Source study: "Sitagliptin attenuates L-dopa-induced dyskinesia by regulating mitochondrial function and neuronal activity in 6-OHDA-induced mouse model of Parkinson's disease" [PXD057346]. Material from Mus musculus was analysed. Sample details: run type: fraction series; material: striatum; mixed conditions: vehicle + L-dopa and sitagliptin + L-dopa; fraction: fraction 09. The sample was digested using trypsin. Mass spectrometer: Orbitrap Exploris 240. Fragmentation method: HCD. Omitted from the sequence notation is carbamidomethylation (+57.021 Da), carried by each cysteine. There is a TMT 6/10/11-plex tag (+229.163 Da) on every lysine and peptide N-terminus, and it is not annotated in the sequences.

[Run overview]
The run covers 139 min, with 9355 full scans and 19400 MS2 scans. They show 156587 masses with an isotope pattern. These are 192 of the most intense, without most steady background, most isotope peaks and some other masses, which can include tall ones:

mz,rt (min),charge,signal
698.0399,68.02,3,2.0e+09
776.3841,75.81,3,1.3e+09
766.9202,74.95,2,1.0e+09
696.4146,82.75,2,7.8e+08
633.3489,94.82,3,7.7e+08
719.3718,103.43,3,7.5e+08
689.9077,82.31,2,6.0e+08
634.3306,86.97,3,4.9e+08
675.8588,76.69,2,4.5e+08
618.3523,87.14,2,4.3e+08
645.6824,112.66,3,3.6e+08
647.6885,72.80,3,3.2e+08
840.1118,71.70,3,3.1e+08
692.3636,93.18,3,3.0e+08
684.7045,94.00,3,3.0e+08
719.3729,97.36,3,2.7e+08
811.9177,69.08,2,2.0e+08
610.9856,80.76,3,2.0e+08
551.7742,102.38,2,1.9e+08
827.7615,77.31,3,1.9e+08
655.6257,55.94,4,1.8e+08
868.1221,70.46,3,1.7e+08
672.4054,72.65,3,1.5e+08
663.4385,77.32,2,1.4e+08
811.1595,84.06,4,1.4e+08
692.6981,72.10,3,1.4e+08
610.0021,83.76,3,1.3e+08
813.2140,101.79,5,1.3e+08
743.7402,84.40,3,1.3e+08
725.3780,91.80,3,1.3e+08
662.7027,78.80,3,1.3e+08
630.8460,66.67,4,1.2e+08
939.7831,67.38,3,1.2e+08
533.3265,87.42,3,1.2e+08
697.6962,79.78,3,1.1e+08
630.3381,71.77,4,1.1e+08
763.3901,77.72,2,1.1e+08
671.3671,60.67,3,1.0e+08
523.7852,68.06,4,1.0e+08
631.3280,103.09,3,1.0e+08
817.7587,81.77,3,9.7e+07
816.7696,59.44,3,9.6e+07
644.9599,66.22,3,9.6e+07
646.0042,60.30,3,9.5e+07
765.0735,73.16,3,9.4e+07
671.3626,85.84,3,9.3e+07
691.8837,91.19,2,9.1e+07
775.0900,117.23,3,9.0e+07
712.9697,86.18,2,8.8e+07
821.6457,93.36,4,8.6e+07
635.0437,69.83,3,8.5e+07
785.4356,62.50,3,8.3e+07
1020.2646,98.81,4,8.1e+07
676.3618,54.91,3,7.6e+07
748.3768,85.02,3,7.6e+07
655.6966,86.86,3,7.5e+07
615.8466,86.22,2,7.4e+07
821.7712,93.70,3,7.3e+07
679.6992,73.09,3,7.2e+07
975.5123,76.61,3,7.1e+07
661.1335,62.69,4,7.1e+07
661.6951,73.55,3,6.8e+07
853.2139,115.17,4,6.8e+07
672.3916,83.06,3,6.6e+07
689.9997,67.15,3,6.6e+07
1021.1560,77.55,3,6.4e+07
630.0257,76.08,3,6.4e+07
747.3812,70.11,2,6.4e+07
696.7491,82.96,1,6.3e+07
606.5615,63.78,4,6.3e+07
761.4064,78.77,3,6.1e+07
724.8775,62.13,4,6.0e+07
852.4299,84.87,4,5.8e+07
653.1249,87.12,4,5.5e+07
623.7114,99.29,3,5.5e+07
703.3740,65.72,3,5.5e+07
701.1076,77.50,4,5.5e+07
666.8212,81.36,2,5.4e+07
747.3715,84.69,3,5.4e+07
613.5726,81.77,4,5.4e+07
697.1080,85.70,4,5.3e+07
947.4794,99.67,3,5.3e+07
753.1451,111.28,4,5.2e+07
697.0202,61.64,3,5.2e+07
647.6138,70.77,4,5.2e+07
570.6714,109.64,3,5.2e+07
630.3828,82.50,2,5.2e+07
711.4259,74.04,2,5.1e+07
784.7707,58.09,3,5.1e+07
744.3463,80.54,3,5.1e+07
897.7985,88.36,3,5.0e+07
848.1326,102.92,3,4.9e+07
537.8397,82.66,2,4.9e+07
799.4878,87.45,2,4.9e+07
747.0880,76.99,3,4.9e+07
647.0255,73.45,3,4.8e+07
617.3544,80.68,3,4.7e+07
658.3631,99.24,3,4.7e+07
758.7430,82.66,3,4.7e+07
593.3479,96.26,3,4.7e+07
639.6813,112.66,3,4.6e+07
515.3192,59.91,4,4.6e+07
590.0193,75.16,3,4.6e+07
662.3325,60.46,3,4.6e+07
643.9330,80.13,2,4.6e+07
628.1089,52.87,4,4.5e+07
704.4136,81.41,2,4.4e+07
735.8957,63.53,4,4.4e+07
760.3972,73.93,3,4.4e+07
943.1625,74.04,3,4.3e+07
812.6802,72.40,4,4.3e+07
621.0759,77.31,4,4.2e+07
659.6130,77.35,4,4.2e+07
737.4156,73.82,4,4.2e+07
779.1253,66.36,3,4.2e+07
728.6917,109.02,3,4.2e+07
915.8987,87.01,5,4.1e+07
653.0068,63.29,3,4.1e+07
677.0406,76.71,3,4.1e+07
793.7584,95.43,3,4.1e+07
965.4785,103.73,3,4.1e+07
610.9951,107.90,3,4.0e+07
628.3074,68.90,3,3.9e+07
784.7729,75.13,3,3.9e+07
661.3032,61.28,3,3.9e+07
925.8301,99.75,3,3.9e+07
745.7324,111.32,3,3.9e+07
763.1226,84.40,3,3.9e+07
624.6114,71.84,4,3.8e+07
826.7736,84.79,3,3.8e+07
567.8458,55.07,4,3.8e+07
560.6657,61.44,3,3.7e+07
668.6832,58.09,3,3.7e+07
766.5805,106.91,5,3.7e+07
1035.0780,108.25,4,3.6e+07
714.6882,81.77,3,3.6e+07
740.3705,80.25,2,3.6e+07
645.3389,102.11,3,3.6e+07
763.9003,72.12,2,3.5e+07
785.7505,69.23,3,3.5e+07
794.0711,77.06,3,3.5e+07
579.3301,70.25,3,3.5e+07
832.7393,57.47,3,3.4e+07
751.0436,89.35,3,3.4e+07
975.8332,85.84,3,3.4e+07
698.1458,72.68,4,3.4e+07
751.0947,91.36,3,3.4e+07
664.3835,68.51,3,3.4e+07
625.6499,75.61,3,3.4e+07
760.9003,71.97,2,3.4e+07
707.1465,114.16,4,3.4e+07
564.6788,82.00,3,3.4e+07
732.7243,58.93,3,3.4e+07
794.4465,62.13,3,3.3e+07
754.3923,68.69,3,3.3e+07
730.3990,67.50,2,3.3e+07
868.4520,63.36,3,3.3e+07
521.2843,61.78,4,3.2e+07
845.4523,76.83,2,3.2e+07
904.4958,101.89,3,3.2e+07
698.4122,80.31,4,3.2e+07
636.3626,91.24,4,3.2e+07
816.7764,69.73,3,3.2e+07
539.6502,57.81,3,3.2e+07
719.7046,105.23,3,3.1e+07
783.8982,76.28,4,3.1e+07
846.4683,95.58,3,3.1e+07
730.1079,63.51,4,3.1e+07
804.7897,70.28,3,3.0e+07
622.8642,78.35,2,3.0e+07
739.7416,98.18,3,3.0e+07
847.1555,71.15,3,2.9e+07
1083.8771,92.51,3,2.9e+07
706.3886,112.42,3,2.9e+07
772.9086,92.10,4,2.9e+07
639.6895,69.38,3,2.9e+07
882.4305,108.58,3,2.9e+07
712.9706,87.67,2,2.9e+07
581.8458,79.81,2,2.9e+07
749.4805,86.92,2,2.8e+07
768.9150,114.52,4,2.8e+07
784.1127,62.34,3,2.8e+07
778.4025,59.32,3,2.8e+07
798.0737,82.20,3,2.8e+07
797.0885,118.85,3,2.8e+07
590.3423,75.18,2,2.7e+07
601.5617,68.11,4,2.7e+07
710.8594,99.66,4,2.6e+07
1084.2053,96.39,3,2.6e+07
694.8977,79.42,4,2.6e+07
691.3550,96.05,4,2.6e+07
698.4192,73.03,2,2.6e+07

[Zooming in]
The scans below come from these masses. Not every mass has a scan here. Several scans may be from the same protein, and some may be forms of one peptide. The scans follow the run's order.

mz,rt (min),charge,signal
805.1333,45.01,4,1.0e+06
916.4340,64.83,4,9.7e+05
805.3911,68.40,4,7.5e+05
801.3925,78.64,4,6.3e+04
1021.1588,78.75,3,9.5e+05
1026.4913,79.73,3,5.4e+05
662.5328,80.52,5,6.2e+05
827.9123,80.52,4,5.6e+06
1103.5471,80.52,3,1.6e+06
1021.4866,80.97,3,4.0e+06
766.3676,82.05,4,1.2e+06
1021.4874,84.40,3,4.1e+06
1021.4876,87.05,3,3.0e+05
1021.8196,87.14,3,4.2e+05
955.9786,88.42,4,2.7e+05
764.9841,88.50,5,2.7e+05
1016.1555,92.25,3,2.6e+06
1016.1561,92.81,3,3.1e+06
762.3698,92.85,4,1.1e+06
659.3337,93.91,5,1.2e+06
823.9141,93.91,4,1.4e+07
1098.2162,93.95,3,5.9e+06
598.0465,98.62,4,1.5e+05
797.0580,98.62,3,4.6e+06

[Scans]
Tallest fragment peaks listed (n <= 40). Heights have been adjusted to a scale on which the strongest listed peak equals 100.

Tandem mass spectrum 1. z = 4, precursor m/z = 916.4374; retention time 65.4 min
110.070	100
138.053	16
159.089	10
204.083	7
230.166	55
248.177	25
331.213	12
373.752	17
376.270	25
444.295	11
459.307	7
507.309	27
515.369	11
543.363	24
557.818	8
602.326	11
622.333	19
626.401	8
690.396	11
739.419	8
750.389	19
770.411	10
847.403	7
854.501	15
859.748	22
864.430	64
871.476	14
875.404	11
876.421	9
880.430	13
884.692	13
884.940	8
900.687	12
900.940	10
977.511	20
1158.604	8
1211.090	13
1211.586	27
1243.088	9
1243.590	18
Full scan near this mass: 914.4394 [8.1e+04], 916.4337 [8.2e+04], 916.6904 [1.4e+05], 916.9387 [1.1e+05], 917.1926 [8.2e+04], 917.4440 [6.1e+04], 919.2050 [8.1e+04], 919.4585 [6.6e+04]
Putative peptide: TLVM[Oxidation]LDEQGEQLDRVEEGM[Oxidation]NHINQDMK
Confidence in the match: fairly confident
Ion assignments: {"immonium H": 110.070, "tag ion": 230.166, "b1+": 331.213, "y1+": 376.270, "b2+": 444.295, "y2+": 507.309, "a3+": 515.369, "b3+": 543.363, "y3+": 622.333, "b4-CH4SO+": 626.401, "b4+": 690.396, "y4+": 750.389, "y5-NH3+": 847.403, "b6-CH4SO+": 854.501, "y5+": 864.430, "y6+": 977.511, "y8-NH3+": 1211.586}

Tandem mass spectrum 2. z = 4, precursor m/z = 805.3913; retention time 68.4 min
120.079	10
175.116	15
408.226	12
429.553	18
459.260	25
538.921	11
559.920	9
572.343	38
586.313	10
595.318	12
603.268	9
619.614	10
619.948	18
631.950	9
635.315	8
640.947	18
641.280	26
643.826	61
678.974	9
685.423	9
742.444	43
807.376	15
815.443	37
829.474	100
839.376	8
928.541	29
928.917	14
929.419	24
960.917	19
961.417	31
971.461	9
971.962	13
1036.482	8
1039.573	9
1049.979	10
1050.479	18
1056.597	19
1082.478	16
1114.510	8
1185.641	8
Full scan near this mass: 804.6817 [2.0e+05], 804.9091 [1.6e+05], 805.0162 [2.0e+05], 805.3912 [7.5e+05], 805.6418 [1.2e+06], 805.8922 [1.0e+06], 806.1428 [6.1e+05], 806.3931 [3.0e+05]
Putative peptide: RVTNDAREN[Deamidated]EM[Oxidation]DENLEQVSGIIGNLR
Confidence in the match: confident
Ion assignments: {"y1+": 175.116, "b5++": 408.226, "b9+++": 429.553, "y4+": 459.260, "b12+++": 559.920, "y5+": 572.343, "b8++": 586.313, "b9-NH3++": 635.315, "b14+++": 640.947, "b14+++ iso1": 641.280, "b9++": 643.826, "y6+": 685.423, "y7+": 742.444, "b5+": 815.443, "y8+": 829.474, "b12++": 839.376, "y9+": 928.541, "b14++": 960.917, "b14++ iso1": 961.417, "y10-NH3+": 1039.573, "y10+": 1056.597, "y11+": 1185.641}

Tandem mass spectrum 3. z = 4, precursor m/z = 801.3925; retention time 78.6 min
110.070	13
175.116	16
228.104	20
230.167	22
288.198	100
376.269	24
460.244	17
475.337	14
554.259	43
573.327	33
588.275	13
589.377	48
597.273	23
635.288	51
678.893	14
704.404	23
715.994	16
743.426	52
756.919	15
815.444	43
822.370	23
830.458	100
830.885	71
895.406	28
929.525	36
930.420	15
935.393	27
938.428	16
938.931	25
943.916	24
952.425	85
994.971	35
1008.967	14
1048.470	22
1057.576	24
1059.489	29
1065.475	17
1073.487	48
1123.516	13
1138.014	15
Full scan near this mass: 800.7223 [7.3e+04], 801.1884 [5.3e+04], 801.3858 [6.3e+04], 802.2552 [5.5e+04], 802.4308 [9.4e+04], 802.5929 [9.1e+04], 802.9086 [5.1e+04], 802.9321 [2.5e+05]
Putative peptide: RVTNDARENEMDENLEQVSGIIGN[Deamidated]LR
Confidence in the match: fairly confident
Ion assignments: {"y1+": 175.116, "tag ion": 230.167, "y2+": 288.198, "y4+": 460.244, "b12+++": 554.259, "y5+": 573.327, "b13+++": 597.273, "b14+++": 635.288, "b16+++": 715.994, "y7+": 743.426, "b5+": 815.444, "b12-NH3++": 822.370, "y8+": 830.458, "b12++": 830.885, "b13++": 895.406, "y9+": 929.525, "b14-NH3++": 943.916, "b14++": 952.425, "b15++": 1008.967, "y10+": 1057.576, "b16++": 1073.487}

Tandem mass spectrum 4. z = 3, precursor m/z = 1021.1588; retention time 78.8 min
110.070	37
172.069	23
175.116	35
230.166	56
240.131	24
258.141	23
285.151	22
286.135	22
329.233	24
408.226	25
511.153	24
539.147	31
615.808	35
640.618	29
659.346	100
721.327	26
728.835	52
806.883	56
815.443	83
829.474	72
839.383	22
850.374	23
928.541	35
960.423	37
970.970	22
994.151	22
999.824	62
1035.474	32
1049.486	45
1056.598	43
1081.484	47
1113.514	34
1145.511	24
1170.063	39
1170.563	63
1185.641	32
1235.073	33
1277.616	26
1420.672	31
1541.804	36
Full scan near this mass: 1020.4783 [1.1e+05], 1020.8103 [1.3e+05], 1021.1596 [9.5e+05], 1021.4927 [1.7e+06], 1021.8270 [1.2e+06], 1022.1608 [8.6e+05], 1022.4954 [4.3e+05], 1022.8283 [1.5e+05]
Compared with scan 2, this peptide measures about 157.08 Da lighter. Recurring here: that scan's y1+, y8+, y9+, y10+ and y11+.
Putative peptide: VTNDARENEM[Oxidation]DENLEQVSGIIGNLR
Confidence in the match: fairly confident
Ion assignments: {"y1+": 175.116, "tag ion": 230.166, "int. SGI-H2O": 240.131, "int. SGI": 258.141, "int. IGN": 285.151, "b1+": 329.233, "b4+": 659.346, "y8+": 829.474, "y9+": 928.541, "prec-CH4SO+++": 999.824, "y10+": 1056.598, "y11+": 1185.641, "y14+": 1541.804}

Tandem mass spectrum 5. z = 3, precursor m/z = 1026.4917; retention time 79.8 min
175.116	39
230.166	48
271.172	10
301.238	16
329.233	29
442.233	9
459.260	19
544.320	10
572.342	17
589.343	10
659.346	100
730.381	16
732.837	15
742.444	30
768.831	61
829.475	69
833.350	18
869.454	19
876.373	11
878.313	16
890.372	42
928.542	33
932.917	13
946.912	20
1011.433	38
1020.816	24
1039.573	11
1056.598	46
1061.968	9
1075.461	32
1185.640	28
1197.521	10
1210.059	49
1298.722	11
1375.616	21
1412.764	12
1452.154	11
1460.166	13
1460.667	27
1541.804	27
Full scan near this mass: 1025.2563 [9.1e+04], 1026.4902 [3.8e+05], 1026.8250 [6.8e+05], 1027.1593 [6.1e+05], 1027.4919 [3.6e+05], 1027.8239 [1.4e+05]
Relative to scan 4, the neutral mass is about 16.00 Da heavier. The peaks in common include that scan's b1+, b4+, y1+, y8+, y9+, y10+, y11+ and y14+.
Putative peptide: VTNDARENEM[Dioxidation]DENLEQVSGIIGNLR
Confidence in the match: fairly confident
Ion assignments: {"y1+": 175.116, "tag ion": 230.166, "y2-NH3+": 271.172, "a1+": 301.238, "b1+": 329.233, "y4-NH3+": 442.233, "y4+": 459.260, "b3+": 544.320, "y5+": 572.342, "b4+": 659.346, "b5+": 730.381, "y7+": 742.444, "b11++": 768.831, "y8+": 829.475, "b12++": 833.350, "b6-NH3+": 869.454, "b13++": 890.372, "y9+": 928.542, "b14++": 946.912, "b15++": 1011.433, "prec-NH3+++": 1020.816, "y10-NH3+": 1039.573, "y10+": 1056.598, "b16++": 1075.461, "y11+": 1185.640, "y21++": 1210.059, "y12+": 1298.722, "y13+": 1412.764, "y14+": 1541.804}

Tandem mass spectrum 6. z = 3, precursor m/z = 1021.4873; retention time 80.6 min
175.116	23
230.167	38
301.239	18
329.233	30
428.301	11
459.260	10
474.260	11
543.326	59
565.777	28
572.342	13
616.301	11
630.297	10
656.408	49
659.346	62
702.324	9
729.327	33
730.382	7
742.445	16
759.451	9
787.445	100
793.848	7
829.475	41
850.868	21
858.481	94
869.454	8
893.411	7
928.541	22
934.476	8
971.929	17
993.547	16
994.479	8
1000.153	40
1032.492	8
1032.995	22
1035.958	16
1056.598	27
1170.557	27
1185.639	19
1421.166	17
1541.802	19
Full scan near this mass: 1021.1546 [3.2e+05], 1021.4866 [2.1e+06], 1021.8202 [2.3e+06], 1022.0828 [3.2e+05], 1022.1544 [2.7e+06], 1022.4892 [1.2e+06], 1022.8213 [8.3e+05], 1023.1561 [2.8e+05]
Relative to scan 4, the neutral mass is about 0.99 Da heavier. Recurring here: that scan's b1+, b4+, y1+, y8+, y9+, y10+, y11+ and y14+.
Putative peptide: VTNDAREN[Deamidated]EM[Oxidation]DENLEQVSGIIGNLR
Confidence in the match: fairly confident
Ion assignments: {"y1+": 175.116, "tag ion": 230.167, "a1+": 301.239, "b1+": 329.233, "y4+": 459.260, "b8++": 565.777, "y5+": 572.342, "b9++": 630.297, "b4+": 659.346, "b5+": 730.382, "y7+": 742.445, "y8+": 829.475, "b6-NH3+": 869.454, "y9+": 928.541, "prec-CH4SO+++": 1000.153, "y10+": 1056.598, "y11+": 1185.639, "y14+": 1541.802}

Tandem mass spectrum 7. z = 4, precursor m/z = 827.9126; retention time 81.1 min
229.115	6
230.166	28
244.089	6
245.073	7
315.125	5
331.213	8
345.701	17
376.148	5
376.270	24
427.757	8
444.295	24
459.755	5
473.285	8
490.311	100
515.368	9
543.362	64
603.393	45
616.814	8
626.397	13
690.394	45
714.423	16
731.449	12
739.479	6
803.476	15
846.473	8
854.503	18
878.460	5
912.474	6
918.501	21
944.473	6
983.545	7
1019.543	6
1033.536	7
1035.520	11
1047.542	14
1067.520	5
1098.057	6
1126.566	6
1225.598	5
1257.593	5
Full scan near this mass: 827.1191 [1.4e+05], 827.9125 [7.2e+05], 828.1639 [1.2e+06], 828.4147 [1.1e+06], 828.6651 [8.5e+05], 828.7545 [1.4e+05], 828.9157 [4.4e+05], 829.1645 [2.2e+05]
Putative peptide: TLVM[Oxidation]LDEQGEQLERIEEGM[Oxidation]DQINK
Confidence in the match: confident
Ion assignments: {"int. LD": 229.115, "tag ion": 230.166, "int. DQ": 244.089, "int. DE": 245.073, "int. EQG": 315.125, "b1+": 331.213, "int. M[Oxidation]LD": 376.148, "y1+": 376.270, "b2+": 444.295, "y2-NH3+": 473.285, "y2+": 490.311, "a3+": 515.368, "b3+": 543.362, "y3+": 603.393, "b4-CH4SO+": 626.397, "b4+": 690.394, "y4-NH3+": 714.423, "y4+": 731.449, "b5-CH4SO+": 739.479, "b5+": 803.476, "y5+": 846.473, "b6-CH4SO+": 854.503, "b6+": 918.501, "b14++": 944.473, "b7-CH4SO+": 983.545, "a7+": 1019.543, "y16-CH4SO++": 1035.520, "b7+": 1047.542, "y16++": 1067.520}

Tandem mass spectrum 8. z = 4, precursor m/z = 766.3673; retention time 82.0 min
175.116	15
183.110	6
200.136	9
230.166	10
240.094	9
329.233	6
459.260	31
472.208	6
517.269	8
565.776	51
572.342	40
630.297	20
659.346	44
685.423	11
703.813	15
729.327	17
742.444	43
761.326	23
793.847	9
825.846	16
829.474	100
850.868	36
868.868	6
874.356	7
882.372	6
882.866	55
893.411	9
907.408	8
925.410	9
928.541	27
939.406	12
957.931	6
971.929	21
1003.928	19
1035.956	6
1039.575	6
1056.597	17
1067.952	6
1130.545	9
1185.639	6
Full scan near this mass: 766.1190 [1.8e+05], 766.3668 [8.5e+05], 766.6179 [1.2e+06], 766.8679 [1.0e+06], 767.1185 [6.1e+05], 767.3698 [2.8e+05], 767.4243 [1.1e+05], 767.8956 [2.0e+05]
Same neutral mass as scan 6, in a different charge state. The peaks in common include that scan's y1+, y4+, y5+, y7+, y8+, y9+, y10+ and y11+.
Putative peptide: VTNDAREN[Deamidated]EM[Oxidation]DENLEQVSGIIGNLR
Confidence in the match: fairly confident
Ion assignments: {"y1+": 175.116, "tag ion": 230.166, "b1+": 329.233, "y4+": 459.260, "int. DARE": 472.208, "b8++": 565.776, "y5+": 572.342, "b9++": 630.297, "b4+": 659.346, "y6+": 685.423, "b10++": 703.813, "y7+": 742.444, "b11++": 761.326, "b12++": 825.846, "y8+": 829.474, "b13-NH3++": 874.356, "b13++": 882.866, "y9+": 928.541, "b14++": 939.406, "b15++": 1003.928, "y10-NH3+": 1039.575, "y10+": 1056.597, "b16++": 1067.952, "b8+": 1130.545, "y11+": 1185.639}

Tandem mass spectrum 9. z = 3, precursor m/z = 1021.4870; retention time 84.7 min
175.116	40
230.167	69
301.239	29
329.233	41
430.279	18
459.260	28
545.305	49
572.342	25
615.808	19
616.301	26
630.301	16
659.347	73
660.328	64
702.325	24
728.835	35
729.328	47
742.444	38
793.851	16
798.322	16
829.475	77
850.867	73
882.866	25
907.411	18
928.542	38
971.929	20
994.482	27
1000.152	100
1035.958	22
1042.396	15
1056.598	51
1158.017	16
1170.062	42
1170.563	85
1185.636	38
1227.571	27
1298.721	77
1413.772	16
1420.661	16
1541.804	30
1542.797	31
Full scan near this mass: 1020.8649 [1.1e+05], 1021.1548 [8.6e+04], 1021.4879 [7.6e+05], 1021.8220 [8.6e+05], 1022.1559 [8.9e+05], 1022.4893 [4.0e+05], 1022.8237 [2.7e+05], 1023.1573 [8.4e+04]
Same precursor as scan 6, but 4 min later. A modification may sit on another residue here, which would move the fragments between the two sites. Recurring here: scan 6's y4+, y5+, y7+, y8+, y9+, y10+, y11+ and y14+.
Putative peptide: VTN[Deamidated]DARENEM[Oxidation]DENLEQVSGIIGNLR
Confidence in the match: fairly confident
Ion assignments: {"y1+": 175.116, "tag ion": 230.167, "a1+": 301.239, "b1+": 329.233, "b2+": 430.279, "y4+": 459.260, "b3+": 545.305, "y5+": 572.342, "b9++": 630.301, "b4+": 660.328, "y7+": 742.444, "y8+": 829.475, "b13++": 882.866, "y9+": 928.542, "prec-CH4SO+++": 1000.152, "y10+": 1056.598, "y11+": 1185.636, "y12+": 1298.721, "y14+": 1541.804, "y14+ iso1": 1542.797}

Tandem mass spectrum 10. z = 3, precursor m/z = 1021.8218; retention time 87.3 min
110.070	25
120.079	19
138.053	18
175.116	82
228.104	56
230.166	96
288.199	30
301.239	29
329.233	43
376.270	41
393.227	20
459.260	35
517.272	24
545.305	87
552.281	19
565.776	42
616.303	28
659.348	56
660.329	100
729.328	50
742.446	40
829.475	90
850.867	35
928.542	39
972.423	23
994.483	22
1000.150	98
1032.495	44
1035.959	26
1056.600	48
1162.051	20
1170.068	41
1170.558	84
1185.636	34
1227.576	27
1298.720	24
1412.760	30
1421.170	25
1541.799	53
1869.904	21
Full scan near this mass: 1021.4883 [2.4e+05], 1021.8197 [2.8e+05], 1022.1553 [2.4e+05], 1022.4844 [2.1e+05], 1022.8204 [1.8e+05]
Putative peptide: VTN[Deamidated]DARENEM[Oxidation]DENLEQVSGIIGNLR selected as M+1
Confidence in the match: fairly confident
Ion assignments: {"y1+": 175.116, "tag ion": 230.166, "y2+": 288.199, "a1+": 301.239, "b1+": 329.233, "y4+": 459.260, "b3+": 545.305, "b8++": 565.776, "b4+": 660.329, "y7+": 742.446, "y8+": 829.475, "y9+": 928.542, "prec-CH4SO+++": 1000.150, "y10+": 1056.600, "y11+": 1185.636, "y12+": 1298.720, "y13+": 1412.760, "y14+": 1541.799}

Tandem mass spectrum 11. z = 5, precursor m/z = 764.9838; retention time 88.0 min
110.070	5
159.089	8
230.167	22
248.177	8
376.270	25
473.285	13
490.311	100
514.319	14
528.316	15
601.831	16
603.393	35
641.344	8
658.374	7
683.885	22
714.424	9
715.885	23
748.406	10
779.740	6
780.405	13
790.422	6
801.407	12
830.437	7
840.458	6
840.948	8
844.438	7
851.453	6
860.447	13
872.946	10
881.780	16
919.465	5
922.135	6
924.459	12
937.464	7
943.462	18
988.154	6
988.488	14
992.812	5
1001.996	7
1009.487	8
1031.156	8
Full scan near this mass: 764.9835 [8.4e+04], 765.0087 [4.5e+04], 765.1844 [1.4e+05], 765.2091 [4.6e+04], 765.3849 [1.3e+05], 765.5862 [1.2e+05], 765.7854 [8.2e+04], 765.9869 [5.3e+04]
Compared with scan 7, the neutral mass is about 512.26 Da heavier. The peaks in common include scan 7's y1+, y2+ and y3+.
Putative peptide: DAGIRTLVM[Oxidation]LDEQGEQLERIEEGM[Oxidation]DQINK
Confidence in the match: fairly confident
Ion assignments: {"tag ion": 230.167, "y1+": 376.270, "y2-NH3+": 473.285, "y2+": 490.311, "b8++": 528.316, "b9++": 601.831, "y3+": 603.393, "b10++": 658.374, "y4-NH3+": 714.424, "b11++": 715.885, "b12++": 780.405, "b13++": 844.438, "b14++": 872.946, "b22+++": 924.459, "b15++": 937.464, "b23+++": 943.462}

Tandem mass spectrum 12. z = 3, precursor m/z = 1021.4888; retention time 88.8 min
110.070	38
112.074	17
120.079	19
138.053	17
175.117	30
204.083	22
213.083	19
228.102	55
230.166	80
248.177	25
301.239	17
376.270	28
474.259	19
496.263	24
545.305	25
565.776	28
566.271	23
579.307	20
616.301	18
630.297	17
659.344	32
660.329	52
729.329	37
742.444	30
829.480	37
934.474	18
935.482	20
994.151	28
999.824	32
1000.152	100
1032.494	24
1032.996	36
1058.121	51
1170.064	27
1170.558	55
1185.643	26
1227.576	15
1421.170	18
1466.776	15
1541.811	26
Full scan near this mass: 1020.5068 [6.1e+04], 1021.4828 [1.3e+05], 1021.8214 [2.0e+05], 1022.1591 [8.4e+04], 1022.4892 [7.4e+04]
The same neutral mass as scan 8, at another charge, but 7 min later. A modification may sit on another residue here, which would move the fragments between the two sites. Shared peaks include that scan's b8++, b9++, y1+, y7+, y8+ and y11+.
Putative peptide: VTN[Deamidated]DARENEM[Oxidation]DENLEQVSGIIGNLR
Confidence in the match: fairly confident
Ion assignments: {"y1+": 175.117, "tag ion": 230.166, "a1+": 301.239, "b3+": 545.305, "b8++": 565.776, "b9++": 630.297, "b4+": 660.329, "y7+": 742.444, "y8+": 829.480, "prec-CH4SO+++": 1000.152, "y11+": 1185.643, "y14+": 1541.811}

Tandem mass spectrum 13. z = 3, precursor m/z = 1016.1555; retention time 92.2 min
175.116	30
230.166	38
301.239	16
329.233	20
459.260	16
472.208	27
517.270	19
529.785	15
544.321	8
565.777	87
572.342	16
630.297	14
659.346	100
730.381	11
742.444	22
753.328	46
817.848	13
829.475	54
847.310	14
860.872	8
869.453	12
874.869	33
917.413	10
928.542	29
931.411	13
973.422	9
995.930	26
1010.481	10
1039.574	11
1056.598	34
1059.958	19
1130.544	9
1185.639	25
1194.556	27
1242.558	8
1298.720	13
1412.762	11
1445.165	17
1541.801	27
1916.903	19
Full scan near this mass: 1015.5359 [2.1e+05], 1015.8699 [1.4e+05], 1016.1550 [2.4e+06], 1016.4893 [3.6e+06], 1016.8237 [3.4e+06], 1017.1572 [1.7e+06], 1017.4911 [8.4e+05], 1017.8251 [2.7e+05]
Against scan 9, the neutral mass is about 15.99 Da lighter. Recurring here: that scan's y5+, y7+, y8+, y9+, y10+, y11+, y12+ and y14+. Shifted by that mass, divided by the ion's charge: scan 9's b13++ to 874.869.
Putative peptide: VTNDAREN[Deamidated]EMDENLEQVSGIIGNLR
Confidence in the match: confident
Ion assignments: {"y1+": 175.116, "tag ion": 230.166, "a1+": 301.239, "b1+": 329.233, "y4+": 459.260, "int. DARE": 472.208, "b3+": 544.321, "b8++": 565.777, "y5+": 572.342, "b9++": 630.297, "b4+": 659.346, "b5+": 730.381, "y7+": 742.444, "b11++": 753.328, "b12++": 817.848, "y8+": 829.475, "b6-NH3+": 869.453, "b13++": 874.869, "y9+": 928.542, "b14++": 931.411, "b15++": 995.930, "prec-NH3+++": 1010.481, "y10-NH3+": 1039.574, "y10+": 1056.598, "b16++": 1059.958, "b8+": 1130.544, "y11+": 1185.639, "y21++": 1194.556, "b9-NH3+": 1242.558, "y12+": 1298.720, "y13+": 1412.762, "y14+": 1541.801, "y17+": 1916.903}

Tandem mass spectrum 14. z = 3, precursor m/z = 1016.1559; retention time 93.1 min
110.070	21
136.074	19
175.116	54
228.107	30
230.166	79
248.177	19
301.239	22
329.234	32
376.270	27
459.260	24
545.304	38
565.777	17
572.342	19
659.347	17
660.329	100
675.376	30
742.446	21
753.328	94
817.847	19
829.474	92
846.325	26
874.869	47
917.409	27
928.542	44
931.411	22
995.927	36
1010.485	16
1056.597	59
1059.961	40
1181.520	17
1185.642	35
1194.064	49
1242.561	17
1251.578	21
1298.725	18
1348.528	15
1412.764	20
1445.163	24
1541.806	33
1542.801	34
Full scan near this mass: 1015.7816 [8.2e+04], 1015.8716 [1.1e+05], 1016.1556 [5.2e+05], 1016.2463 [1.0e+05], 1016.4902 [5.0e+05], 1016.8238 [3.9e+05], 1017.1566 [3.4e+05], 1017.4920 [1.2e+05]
Same precursor as scan 13. A modification may sit on another residue here, which would move the fragments between the two sites. Recurring here: scan 13's y7+, y8+, y9+, y10+, y11+, y12+, y13+ and y14+.
Putative peptide: VTN[Deamidated]DARENEMDENLEQVSGIIGNLR
Confidence in the match: confident
Ion assignments: {"y1+": 175.116, "tag ion": 230.166, "a1+": 301.239, "b1+": 329.234, "y4+": 459.260, "b3+": 545.304, "b8++": 565.777, "y5+": 572.342, "b4+": 660.329, "y7+": 742.446, "b11++": 753.328, "b12++": 817.847, "y8+": 829.474, "b13++": 874.869, "y9+": 928.542, "b14++": 931.411, "b15++": 995.927, "prec-NH3+++": 1010.485, "y10+": 1056.597, "b16++": 1059.961, "b19++": 1181.520, "y11+": 1185.642, "y21++": 1194.064, "b9-NH3+": 1242.561, "y22++": 1251.578, "y12+": 1298.725, "y13+": 1412.764, "y14+": 1541.806, "y14+ iso1": 1542.801}

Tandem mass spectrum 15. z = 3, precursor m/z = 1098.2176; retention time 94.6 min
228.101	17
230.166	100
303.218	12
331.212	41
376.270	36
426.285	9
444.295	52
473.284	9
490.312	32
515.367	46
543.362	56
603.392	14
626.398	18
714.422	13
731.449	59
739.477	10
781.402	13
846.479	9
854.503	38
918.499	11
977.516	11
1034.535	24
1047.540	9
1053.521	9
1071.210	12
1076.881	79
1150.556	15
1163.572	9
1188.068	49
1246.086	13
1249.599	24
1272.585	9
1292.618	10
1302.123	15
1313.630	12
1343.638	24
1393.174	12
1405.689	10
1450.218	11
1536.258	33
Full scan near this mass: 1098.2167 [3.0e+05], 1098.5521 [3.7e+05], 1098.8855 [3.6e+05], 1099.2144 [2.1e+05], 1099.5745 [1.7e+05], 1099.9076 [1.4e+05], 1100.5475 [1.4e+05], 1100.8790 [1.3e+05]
Against scan 7, this peptide measures about 15.99 Da lighter. Recurring here: scan 7's b3+, b6+, b7+, y1+, y2+, y3+, y4+ and y5+.
Putative peptide: TLVM[Oxidation]LDEQGEQLERIEEGMDQINK
Confidence in the match: confident
Ion assignments: {"tag ion": 230.166, "a1+": 303.218, "b1+": 331.212, "y1+": 376.270, "b2-H2O+": 426.285, "b2+": 444.295, "y2-NH3+": 473.284, "y2+": 490.312, "a3+": 515.367, "b3+": 543.362, "y3+": 603.392, "b4-CH4SO+": 626.398, "y4-NH3+": 714.422, "y4+": 731.449, "b5-CH4SO+": 739.477, "y11++": 781.402, "y5+": 846.479, "b6-CH4SO+": 854.503, "b6+": 918.499, "y6+": 977.516, "y7+": 1034.535, "b7+": 1047.540, "prec-CH4SO+++": 1076.881, "y8+": 1163.572, "y18++": 1188.068, "b20-H2O++": 1272.585, "y9+": 1292.618, "y20++": 1302.123, "b10-H2O+": 1343.638, "b22-H2O++": 1393.174, "y10+": 1405.689}

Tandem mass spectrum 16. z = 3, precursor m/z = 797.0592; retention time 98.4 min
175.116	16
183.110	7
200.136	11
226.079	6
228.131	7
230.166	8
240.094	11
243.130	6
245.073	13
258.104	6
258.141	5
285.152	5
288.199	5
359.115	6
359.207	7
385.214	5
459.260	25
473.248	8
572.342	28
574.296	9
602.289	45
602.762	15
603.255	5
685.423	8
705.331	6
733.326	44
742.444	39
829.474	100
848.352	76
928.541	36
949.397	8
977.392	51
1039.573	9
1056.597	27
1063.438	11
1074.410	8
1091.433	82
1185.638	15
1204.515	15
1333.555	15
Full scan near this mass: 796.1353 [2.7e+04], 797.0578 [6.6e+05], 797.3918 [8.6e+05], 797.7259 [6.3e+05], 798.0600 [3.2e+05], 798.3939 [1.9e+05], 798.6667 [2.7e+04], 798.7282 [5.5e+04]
Against scan 13, the neutral mass is about 657.29 Da lighter. Shared peaks include scan 13's y1+, y4+, y5+, y7+, y8+, y9+, y10+ and y11+. Shifted by that mass: that scan's b8+ to 473.248 (b2+ here).
Putative peptide: ENEMDENLEQVSGIIGNLR
Confidence in the match: confident
Ion assignments: {"y1+": 175.116, "int. NL-CO": 200.136, "int. NL": 228.131, "tag ion": 230.166, "int. EQ-H2O": 240.094, "int. LE": 243.130, "int. DE": 245.073, "int. EQ": 258.104, "int. SGI": 258.141, "int. IGN": 285.152, "y2+": 288.199, "int. DEN": 359.115, "b1+": 359.207, "y3-NH3+": 385.214, "y4+": 459.260, "b2+": 473.248, "y5+": 572.342, "a3+": 574.296, "b3+": 602.289, "y6+": 685.423, "a4+": 705.331, "b4+": 733.326, "y7+": 742.444, "y8+": 829.474, "b5+": 848.352, "y9+": 928.541, "a6+": 949.397, "b6+": 977.392, "y10-NH3+": 1039.573, "y10+": 1056.597, "a7+": 1063.438, "b7-NH3+": 1074.410, "b7+": 1091.433, "y11+": 1185.638, "b8+": 1204.515, "b9+": 1333.555}

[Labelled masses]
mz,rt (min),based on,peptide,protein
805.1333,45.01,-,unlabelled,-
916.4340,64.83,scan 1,TLVM[Oxidation]LDEQGEQLDRVEEGM[Oxidation]NHINQDMK,a variant or close relative of Snap25
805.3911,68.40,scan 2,RVTNDAREN[Deamidated]EM[Oxidation]DENLEQVSGIIGNLR,Snap25
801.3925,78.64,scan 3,RVTNDARENEMDENLEQVSGIIGN[Deamidated]LR,Snap25
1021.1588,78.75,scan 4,VTNDARENEM[Oxidation]DENLEQVSGIIGNLR,Snap25
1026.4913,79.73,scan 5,VTNDARENEM[Dioxidation]DENLEQVSGIIGNLR,Snap25
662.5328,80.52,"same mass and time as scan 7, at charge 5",TLVM[Oxidation]LDEQGEQLERIEEGM[Oxidation]DQINK,Snap25
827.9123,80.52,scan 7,TLVM[Oxidation]LDEQGEQLERIEEGM[Oxidation]DQINK,Snap25
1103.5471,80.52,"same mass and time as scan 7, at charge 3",TLVM[Oxidation]LDEQGEQLERIEEGM[Oxidation]DQINK,Snap25
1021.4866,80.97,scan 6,VTNDAREN[Deamidated]EM[Oxidation]DENLEQVSGIIGNLR,Snap25
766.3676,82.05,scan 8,VTNDAREN[Deamidated]EM[Oxidation]DENLEQVSGIIGNLR,Snap25
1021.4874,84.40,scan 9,VTN[Deamidated]DARENEM[Oxidation]DENLEQVSGIIGNLR,Snap25
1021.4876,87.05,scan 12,VTN[Deamidated]DARENEM[Oxidation]DENLEQVSGIIGNLR,Snap25
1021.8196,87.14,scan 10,VTN[Deamidated]DARENEM[Oxidation]DENLEQVSGIIGNLR selected as M+1,Snap25
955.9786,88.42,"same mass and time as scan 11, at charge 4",DAGIRTLVM[Oxidation]LDEQGEQLERIEEGM[Oxidation]DQINK,Snap25
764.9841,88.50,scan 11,DAGIRTLVM[Oxidation]LDEQGEQLERIEEGM[Oxidation]DQINK,Snap25
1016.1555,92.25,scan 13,VTNDAREN[Deamidated]EMDENLEQVSGIIGNLR,Snap25
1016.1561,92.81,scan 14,VTN[Deamidated]DARENEMDENLEQVSGIIGNLR,Snap25
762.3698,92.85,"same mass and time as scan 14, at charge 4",VTN[Deamidated]DARENEMDENLEQVSGIIGNLR,Snap25
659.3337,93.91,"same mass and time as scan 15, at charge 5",TLVM[Oxidation]LDEQGEQLERIEEGMDQINK,Snap25
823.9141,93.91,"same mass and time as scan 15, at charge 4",TLVM[Oxidation]LDEQGEQLERIEEGMDQINK,Snap25
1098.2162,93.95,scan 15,TLVM[Oxidation]LDEQGEQLERIEEGMDQINK,Snap25
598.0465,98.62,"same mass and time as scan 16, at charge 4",ENEMDENLEQVSGIIGNLR,Snap25
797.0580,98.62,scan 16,ENEMDENLEQVSGIIGNLR,Snap25

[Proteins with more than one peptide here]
- Scans 1, 2, 3, 4, 5, 6, 7, 8, 9, 10, 11, 12, 13, 14, 15 and 16: 6 peptides of Synaptosomal-associated protein 25 (Snap25, P60879) or of its close relatives.